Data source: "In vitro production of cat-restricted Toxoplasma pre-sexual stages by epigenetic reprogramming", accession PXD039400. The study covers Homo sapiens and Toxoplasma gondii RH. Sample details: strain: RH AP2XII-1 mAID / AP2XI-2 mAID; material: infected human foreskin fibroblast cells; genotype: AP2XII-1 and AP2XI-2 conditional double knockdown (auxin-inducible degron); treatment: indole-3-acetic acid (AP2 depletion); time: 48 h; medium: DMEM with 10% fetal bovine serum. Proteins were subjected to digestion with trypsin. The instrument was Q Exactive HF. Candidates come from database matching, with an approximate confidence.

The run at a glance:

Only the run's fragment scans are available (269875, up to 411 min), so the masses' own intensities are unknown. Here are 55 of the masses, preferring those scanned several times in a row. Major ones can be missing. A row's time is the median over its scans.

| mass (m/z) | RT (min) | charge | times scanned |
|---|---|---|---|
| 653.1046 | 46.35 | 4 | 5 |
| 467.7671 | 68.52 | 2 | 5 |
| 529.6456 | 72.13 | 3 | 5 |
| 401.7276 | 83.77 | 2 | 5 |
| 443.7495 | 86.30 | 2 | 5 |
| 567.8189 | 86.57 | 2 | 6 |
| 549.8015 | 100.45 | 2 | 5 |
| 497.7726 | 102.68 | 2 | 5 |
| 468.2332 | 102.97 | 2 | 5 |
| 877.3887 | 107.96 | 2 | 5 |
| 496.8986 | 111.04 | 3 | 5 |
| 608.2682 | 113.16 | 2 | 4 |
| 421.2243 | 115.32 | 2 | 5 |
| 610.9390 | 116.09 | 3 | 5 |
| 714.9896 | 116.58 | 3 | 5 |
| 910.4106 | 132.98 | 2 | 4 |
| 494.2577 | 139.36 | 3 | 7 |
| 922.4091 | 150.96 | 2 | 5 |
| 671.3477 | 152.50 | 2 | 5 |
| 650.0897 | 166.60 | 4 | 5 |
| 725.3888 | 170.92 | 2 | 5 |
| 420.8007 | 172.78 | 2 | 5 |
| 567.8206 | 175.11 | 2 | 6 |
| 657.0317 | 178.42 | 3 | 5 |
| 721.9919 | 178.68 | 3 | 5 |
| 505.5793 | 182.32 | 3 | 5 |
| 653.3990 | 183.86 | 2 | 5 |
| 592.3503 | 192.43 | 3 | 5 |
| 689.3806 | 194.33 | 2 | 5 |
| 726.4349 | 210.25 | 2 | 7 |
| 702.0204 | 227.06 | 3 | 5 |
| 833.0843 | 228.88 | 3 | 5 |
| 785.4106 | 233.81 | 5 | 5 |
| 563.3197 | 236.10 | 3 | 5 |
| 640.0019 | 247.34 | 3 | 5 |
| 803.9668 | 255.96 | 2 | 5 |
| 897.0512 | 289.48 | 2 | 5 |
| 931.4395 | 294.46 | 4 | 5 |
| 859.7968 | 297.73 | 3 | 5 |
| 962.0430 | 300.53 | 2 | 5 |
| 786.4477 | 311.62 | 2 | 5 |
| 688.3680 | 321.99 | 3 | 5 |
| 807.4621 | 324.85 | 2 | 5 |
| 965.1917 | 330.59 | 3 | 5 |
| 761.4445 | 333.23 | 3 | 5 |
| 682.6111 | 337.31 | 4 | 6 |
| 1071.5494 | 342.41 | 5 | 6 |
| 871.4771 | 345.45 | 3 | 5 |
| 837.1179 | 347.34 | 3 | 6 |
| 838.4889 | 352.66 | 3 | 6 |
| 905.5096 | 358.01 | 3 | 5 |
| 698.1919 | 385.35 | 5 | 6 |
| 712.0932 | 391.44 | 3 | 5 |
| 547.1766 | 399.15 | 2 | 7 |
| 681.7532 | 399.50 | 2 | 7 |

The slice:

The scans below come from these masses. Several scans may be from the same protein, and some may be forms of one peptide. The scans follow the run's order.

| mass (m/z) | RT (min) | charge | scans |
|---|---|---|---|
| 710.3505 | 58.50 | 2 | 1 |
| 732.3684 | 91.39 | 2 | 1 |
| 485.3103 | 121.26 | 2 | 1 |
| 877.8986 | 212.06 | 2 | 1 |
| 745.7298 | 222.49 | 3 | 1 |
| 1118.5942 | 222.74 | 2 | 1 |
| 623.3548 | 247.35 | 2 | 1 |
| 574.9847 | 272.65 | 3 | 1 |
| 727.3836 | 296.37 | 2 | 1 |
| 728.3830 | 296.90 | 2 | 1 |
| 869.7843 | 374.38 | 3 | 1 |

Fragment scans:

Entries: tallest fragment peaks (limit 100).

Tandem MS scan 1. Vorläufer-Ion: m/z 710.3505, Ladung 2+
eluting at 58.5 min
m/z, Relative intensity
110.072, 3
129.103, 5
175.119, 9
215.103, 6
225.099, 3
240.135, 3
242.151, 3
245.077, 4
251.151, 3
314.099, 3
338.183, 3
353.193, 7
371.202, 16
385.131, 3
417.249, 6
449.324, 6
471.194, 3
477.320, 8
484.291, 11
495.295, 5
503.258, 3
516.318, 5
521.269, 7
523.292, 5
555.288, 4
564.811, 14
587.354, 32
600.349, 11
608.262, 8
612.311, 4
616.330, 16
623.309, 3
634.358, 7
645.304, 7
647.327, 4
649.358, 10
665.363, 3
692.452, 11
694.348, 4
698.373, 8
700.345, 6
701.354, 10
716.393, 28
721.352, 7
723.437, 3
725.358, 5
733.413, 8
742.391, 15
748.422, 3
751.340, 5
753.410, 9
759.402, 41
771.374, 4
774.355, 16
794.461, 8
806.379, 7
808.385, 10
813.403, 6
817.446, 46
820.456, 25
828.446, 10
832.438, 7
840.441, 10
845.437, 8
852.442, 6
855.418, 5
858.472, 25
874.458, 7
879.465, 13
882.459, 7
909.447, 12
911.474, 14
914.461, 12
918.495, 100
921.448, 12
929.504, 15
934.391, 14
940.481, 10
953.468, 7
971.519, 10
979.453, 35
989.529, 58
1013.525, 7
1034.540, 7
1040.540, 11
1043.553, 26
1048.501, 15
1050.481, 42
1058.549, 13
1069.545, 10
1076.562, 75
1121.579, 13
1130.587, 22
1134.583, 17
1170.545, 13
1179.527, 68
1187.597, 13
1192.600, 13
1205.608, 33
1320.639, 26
Top candidate: VDESATTEAVLER 99%
From: Nop14-like family protein (TGRH88_052260, A0A7J6JXJ0, Toxoplasma gondii)
Fragment assignments: 175.119 = y1, 215.103 = b2, 417.249 = y3, 516.318 = y4, 587.354 = y5, 701.354 = precursor-H2O++, 716.393 = y6, 817.446 = y7, 918.495 = y8, 971.519 = y9-H2O, 989.529 = y9, 1058.549 = y10-H2O, 1076.562 = y10, 1187.597 = y11-H2O, 1205.608 = y11, 1320.639 = y12
Probable co-eluting peptide: IQEAGNSLC[Carbamidomethyl]C[Carbamidomethyl]LR, charge 2, m/z 710.84; its peaks: 242.151 = b2, 721.352 = y5, 808.385 = y6, 979.453 = y8, 1050.481 = y9, 1179.527 = y10

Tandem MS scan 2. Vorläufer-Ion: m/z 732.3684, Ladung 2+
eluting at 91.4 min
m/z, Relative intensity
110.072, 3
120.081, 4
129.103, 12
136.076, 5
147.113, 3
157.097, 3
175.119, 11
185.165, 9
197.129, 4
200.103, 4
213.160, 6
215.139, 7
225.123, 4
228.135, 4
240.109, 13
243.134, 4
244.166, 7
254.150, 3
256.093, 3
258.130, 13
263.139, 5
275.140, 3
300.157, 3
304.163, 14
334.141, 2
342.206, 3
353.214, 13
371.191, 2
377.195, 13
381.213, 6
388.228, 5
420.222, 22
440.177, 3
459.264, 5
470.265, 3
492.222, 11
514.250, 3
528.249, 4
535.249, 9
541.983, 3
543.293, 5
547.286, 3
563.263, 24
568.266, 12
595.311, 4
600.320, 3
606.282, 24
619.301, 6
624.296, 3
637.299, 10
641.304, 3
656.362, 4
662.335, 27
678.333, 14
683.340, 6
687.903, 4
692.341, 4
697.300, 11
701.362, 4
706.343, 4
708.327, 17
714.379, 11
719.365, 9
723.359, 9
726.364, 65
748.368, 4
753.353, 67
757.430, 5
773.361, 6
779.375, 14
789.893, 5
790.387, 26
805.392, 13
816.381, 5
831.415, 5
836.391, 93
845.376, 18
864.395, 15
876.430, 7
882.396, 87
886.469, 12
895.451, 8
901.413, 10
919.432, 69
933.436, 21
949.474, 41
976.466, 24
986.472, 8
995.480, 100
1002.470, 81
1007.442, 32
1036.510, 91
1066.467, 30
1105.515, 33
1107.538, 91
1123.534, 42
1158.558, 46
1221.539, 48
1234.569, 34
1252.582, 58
Top candidate: GVAQASLGAAFADER as its M+1 isotope 95%
From: Nop14-like family protein (TGRH88_052260, A0A7J6JXJ0, Toxoplasma gondii)
Fragment assignments: 120.081 = Imm-F, 129.103 = a2, 157.097 = b2, 175.119 = y1, 200.103 = int GAA, 228.135 = b3, 304.163 = y2, 334.141 = int FAD, 637.299 = y5, 708.327 = y6, 723.359 = precursor-NH3++, 779.375 = y7, 836.391 = y8, 949.474 = y9, 1036.510 = y10, 1107.538 = y11

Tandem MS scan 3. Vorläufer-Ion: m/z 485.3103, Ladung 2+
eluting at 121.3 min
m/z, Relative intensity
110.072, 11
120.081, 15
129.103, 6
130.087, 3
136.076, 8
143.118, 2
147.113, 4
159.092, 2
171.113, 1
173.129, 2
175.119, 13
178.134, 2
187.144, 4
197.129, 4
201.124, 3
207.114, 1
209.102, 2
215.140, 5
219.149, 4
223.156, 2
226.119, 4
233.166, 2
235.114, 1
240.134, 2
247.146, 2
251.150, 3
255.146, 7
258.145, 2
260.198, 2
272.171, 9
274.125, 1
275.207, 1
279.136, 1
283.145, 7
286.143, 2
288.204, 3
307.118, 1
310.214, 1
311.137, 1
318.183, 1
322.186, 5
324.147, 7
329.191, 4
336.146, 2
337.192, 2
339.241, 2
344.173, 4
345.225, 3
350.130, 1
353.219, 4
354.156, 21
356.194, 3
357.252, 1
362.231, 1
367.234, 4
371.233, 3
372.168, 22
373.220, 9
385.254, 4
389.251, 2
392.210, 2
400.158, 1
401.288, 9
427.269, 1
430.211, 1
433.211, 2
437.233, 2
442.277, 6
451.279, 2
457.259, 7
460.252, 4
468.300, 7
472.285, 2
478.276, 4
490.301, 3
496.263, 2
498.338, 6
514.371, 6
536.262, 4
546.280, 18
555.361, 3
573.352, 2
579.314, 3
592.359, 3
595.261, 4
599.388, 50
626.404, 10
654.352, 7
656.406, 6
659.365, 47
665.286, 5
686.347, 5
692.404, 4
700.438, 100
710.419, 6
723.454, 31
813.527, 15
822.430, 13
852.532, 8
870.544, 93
Top candidate: VGLTLLTPR 99%
From: Nop14-like family protein (TGRH88_052260, A0A7J6JXJ0, Toxoplasma gondii)
Fragment assignments: 129.103 = a2, 143.118 = int GL-CO, 171.113 = int GL, 175.119 = y1, 187.144 = int LT-CO, 197.129 = int LT-H2O, 215.140 = int LT, 255.146 = y2-NH3, 272.171 = y2, 353.219 = b4-H2O, 356.194 = y3-NH3, 371.233 = b4, 373.220 = y3, 599.388 = y5, 700.438 = y6, 813.527 = y7, 852.532 = y8-H2O, 870.544 = y8

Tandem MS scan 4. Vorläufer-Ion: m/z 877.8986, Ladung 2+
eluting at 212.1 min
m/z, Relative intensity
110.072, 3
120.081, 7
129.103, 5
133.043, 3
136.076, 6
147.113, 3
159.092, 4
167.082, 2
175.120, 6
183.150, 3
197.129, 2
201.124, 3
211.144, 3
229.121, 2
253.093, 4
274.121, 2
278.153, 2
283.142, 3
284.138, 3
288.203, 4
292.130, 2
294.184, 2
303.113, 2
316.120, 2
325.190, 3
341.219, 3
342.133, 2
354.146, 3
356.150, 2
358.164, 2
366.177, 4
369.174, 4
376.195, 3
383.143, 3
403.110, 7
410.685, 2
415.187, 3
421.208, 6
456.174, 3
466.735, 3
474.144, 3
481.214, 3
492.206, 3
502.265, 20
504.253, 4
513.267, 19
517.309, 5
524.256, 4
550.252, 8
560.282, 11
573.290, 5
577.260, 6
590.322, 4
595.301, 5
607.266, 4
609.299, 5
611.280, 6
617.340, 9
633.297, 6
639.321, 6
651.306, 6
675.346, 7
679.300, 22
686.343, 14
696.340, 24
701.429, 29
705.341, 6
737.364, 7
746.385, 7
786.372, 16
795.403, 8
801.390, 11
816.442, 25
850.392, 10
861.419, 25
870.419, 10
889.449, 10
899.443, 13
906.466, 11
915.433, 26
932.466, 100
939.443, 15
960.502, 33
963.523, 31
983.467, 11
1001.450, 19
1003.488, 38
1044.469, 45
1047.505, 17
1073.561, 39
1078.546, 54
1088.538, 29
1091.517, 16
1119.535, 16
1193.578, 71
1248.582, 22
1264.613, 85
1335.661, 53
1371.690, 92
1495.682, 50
Top candidate: QMC[Carbamidomethyl]AADDFDALAASLR 99%
From: Nop14-like family protein (TGRH88_052260, A0A7J6JXJ0, Toxoplasma gondii)
Fragment assignments: 120.081 = Imm-F, 133.043 = Imm-C(cam), 175.120 = y1, 288.203 = y2, 303.113 = int C[Carbamidomethyl]AA, 403.110 = b3-NH3, 474.144 = b4-NH3, 517.309 = y5, 701.429 = y7, 963.523 = y9, 1078.546 = y10, 1193.578 = y11, 1264.613 = y12, 1335.661 = y13, 1495.682 = y14

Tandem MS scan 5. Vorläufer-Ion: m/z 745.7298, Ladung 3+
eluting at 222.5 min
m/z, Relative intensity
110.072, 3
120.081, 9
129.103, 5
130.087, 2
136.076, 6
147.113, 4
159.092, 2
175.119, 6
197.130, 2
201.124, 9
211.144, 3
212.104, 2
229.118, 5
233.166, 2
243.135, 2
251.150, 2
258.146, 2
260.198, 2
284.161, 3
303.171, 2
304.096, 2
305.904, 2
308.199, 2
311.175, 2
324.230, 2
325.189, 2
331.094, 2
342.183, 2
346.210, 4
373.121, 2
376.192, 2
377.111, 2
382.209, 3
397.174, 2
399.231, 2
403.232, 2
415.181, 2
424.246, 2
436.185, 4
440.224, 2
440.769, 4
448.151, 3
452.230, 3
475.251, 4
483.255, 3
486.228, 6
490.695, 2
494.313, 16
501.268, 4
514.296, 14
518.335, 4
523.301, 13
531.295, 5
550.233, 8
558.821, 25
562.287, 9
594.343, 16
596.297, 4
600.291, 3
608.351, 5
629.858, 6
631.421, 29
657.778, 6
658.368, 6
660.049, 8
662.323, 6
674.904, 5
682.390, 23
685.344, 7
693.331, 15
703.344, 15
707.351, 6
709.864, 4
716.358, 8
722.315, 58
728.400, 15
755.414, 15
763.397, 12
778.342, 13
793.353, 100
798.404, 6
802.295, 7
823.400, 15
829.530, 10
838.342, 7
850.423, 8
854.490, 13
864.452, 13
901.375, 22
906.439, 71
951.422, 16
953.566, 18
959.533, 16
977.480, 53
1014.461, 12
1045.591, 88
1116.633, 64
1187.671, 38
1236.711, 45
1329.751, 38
Top candidate: LPLPPLPTSEAAAALAC[Carbamidomethyl]SEAQK 98%
From: Nop14-like family protein (TGRH88_052260, A0A7J6JXJ0, Toxoplasma gondii)
Fragment assignments: 129.103 = y1-H2O, 130.087 = y1-NH3, 147.113 = y1, 211.144 = b2, 258.146 = y2-NH3, 308.199 = int PLP, 324.230 = b3, 346.210 = y3, 377.111 = int C[Carbamidomethyl]SE, 397.174 = y7++, 415.181 = int PTSE, 448.151 = int AC[Carbamidomethyl]SE, 475.251 = y4, 518.335 = b5, 562.287 = y5, 631.421 = b6, 722.315 = y6, 793.353 = y7, 829.530 = b8, 850.423 = y17-H2O++, 906.439 = y8, 977.480 = y9, 1045.591 = b10, 1116.633 = b11, 1187.671 = b12, 1329.751 = b14

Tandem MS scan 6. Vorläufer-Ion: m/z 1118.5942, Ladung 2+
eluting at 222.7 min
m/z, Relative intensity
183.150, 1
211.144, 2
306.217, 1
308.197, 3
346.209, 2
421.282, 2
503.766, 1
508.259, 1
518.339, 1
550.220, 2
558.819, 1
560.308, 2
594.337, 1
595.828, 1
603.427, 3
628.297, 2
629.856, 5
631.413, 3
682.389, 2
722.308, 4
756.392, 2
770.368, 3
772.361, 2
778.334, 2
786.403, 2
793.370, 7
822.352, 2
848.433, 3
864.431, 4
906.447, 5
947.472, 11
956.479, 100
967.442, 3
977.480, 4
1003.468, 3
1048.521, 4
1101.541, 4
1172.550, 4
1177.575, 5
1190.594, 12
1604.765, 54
Top candidate: LPLPPLPTSEAAAALAC[Carbamidomethyl]SEAQK as its M+1 isotope 99%
From: Nop14-like family protein (TGRH88_052260, A0A7J6JXJ0, Toxoplasma gondii)
Fragment assignments: 183.150 = a2, 211.144 = b2, 306.217 = b3-H2O, 308.197 = int PLP, 346.209 = y3, 421.282 = b4, 518.339 = b5, 603.427 = a6, 631.413 = b6, 722.308 = y6, 906.447 = y8, 947.472 = y19-H2O++, 956.479 = y19++, 977.480 = y9, 1048.521 = y10, 1101.541 = y11-H2O, 1172.550 = y12-H2O, 1190.594 = y12, 1604.765 = y16

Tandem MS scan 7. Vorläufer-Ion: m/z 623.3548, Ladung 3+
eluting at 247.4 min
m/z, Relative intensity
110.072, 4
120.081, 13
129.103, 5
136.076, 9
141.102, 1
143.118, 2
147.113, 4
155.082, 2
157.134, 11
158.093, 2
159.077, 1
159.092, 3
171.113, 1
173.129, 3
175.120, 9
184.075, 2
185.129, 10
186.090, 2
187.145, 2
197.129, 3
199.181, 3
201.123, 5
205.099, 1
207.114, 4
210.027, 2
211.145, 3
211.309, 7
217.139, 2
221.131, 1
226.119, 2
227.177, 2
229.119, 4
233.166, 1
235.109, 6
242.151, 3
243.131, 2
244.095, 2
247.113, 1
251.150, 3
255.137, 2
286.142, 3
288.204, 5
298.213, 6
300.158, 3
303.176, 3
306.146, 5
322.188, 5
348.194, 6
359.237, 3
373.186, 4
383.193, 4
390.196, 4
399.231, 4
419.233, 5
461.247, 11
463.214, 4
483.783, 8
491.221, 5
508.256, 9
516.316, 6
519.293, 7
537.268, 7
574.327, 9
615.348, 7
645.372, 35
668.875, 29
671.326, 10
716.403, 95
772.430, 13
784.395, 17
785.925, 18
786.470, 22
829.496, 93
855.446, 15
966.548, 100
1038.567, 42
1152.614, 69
Top candidate: ALLAYALDAHLAALASQR 99%
From: Nop14-like family protein (TGRH88_052260, A0A7J6JXJ0, Toxoplasma gondii)
Fragment assignments: 110.072 = Imm-H, 136.076 = Imm-Y, 157.134 = a2, 158.093 = y1-NH3, 159.077 = int AS, 175.120 = y1, 185.129 = b2, 199.181 = int LL-CO, 201.123 = int LD-CO, 207.114 = int AY-CO, 227.177 = int LL, 229.119 = int LD, 235.109 = int AY, 251.150 = int HL, 298.213 = b3, 300.158 = int ALD, 303.176 = y2, 306.146 = int AYA, 322.188 = int AHL, 348.194 = int LAY, 373.186 = y3-NH3, 419.233 = int LAYA, 461.247 = y4, 483.783 = y9++, 519.293 = y10++, 574.327 = y5, 645.372 = y6, 668.875 = y13++, 716.403 = y7, 785.925 = y15++, 829.496 = y8, 966.548 = y9, 1152.614 = y11

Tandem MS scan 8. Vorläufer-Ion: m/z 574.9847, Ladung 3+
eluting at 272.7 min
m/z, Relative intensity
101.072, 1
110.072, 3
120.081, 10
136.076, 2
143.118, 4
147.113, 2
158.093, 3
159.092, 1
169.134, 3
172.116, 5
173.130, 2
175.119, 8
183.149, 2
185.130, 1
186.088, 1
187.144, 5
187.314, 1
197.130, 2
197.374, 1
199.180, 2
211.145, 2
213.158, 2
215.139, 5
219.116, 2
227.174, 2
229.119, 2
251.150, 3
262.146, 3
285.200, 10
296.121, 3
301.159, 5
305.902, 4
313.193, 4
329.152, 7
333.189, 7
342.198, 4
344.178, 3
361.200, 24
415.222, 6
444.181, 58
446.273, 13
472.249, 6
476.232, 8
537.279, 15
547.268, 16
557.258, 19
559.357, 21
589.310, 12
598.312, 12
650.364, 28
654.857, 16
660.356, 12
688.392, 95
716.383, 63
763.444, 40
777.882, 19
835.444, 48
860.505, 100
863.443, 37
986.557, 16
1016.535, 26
Top candidate: LRDSPFFPLLTNFR 99%
From: Nop14-like family protein (TGRH88_052260, A0A7J6JXJ0, Toxoplasma gondii)
Fragment assignments: 120.081 = Imm-F, 158.093 = y1-NH3, 175.119 = y1, 472.249 = b4, 537.279 = y4, 650.364 = y5, 716.383 = b6, 763.444 = y6, 835.444 = a7, 860.505 = y7, 863.443 = b7

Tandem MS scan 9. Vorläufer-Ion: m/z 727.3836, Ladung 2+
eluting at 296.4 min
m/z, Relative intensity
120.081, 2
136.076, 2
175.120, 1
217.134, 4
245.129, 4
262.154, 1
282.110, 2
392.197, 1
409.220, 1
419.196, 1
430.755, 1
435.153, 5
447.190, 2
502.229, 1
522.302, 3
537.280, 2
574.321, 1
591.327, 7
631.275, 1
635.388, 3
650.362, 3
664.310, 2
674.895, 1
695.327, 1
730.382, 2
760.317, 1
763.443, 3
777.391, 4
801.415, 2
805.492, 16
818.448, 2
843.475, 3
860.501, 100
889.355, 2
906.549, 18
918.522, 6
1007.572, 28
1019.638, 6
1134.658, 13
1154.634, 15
Compared with scan 8, the neutral mass is about 269.18 Da lighter. Recurring here: that scan's y1, y4, y5, y6 and y7.
Top candidate: DSPFFPLLTNFR 90%
From: Nop14-like family protein (TGRH88_052260, A0A7J6JXJ0, Toxoplasma gondii)
Fragment assignments: 120.081 = Imm-F, 175.120 = y1, 217.134 = int PF-CO, 245.129 = int PF, 282.110 = b3-H2O, 392.197 = int PFF, 419.196 = a4, 430.755 = y7++, 447.190 = b4, 537.280 = y4, 650.362 = y5, 763.443 = y6, 843.475 = y7-NH3, 860.501 = y7, 1007.572 = y8, 1154.634 = y9

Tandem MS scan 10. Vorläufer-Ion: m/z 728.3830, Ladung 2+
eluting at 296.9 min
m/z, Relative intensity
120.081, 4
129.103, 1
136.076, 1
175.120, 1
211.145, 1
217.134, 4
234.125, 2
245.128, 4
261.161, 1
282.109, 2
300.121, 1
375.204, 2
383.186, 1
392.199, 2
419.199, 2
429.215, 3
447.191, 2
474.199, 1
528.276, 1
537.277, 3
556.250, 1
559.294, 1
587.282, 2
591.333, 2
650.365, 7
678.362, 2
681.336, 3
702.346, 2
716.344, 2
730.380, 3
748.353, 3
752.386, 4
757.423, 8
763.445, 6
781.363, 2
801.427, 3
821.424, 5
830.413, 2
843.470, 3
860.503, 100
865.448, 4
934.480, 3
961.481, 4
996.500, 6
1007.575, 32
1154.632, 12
Top candidate: DSPFFPLLTNFR as its M+2 isotope 99%
From: Nop14-like family protein (TGRH88_052260, A0A7J6JXJ0, Toxoplasma gondii)
Fragment assignments: 120.081 = Imm-F, 175.120 = y1, 211.145 = int PL, 217.134 = int PF-CO, 245.128 = int PF, 282.109 = b3-H2O, 300.121 = b3, 392.199 = int PFF, 419.199 = y3-NH3, 447.191 = b4, 537.277 = y4, 650.365 = y5, 763.445 = y6, 843.470 = y7-NH3, 860.503 = y7, 1007.575 = y8, 1154.632 = y9

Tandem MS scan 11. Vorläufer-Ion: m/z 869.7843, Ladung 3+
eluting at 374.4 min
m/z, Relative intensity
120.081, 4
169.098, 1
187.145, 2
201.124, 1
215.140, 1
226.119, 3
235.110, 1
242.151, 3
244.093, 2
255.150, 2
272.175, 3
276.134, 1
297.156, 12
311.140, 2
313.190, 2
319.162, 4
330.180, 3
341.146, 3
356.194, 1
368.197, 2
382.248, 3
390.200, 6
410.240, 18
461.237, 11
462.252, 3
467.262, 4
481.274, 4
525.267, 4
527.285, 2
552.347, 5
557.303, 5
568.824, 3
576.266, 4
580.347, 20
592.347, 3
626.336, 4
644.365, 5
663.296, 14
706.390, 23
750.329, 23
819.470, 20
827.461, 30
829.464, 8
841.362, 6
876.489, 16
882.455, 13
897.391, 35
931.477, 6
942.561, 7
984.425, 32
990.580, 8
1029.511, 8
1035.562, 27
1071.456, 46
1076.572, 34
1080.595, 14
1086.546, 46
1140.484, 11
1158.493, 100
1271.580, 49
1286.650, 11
Top candidate: VAPQALPAQLFSLLSSSFSSDAAGDK 99%
From: Nop14-like family protein (TGRH88_052260, A0A7J6JXJ0, Toxoplasma gondii)
Fragment assignments: 120.081 = Imm-F, 169.098 = int AP, 201.124 = int SL, 226.119 = int PQ, 235.110 = int FS, 242.151 = int QL, 244.093 = int AGD, 297.156 = int APQ, 313.190 = int QAL, 319.162 = y3, 368.197 = int APQA, 390.200 = y4, 410.240 = int PQAL, 461.237 = y5, 467.262 = b5, 552.347 = a6, 576.266 = y6, 580.347 = b6, 663.296 = y7, 750.329 = y8, 876.489 = b9, 897.391 = y9, 984.425 = y10, 1071.456 = y11, 1140.484 = y12-H2O, 1158.493 = y12, 1271.580 = y13

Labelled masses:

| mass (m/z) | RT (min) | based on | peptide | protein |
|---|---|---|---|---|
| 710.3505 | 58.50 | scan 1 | VDESATTEAVLER | Nop14-like family protein (A0A7J6JXJ0) |
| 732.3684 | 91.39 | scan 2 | GVAQASLGAAFADER as its M+1 isotope | Nop14-like family protein (A0A7J6JXJ0) |
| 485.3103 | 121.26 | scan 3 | VGLTLLTPR | Nop14-like family protein (A0A7J6JXJ0) |
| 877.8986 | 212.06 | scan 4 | QMC[Carbamidomethyl]AADDFDALAASLR | Nop14-like family protein (A0A7J6JXJ0) |
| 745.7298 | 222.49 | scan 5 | LPLPPLPTSEAAAALAC[Carbamidomethyl]SEAQK | Nop14-like family protein (A0A7J6JXJ0) |
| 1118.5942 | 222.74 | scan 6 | LPLPPLPTSEAAAALAC[Carbamidomethyl]SEAQK as its M+1 isotope | Nop14-like family protein (A0A7J6JXJ0) |
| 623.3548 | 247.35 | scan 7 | ALLAYALDAHLAALASQR | Nop14-like family protein (A0A7J6JXJ0) |
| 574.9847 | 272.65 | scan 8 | LRDSPFFPLLTNFR | Nop14-like family protein (A0A7J6JXJ0) |
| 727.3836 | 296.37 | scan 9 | DSPFFPLLTNFR | Nop14-like family protein (A0A7J6JXJ0) |
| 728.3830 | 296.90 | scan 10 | DSPFFPLLTNFR as its M+2 isotope | Nop14-like family protein (A0A7J6JXJ0) |
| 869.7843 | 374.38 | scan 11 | VAPQALPAQLFSLLSSSFSSDAAGDK | Nop14-like family protein (A0A7J6JXJ0) |

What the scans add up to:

- Scans 1, 2, 3, 4, 5, 6, 7, 8, 9, 10 and 11: 9 peptides of Nop14-like family protein (TGRH88_052260, A0A7J6JXJ0, Toxoplasma gondii). These scans cover residues 60-74, 305-320, 621-638, 679-704, 818-839, 1026-1052 and 1078-1086 of its 1210 residues.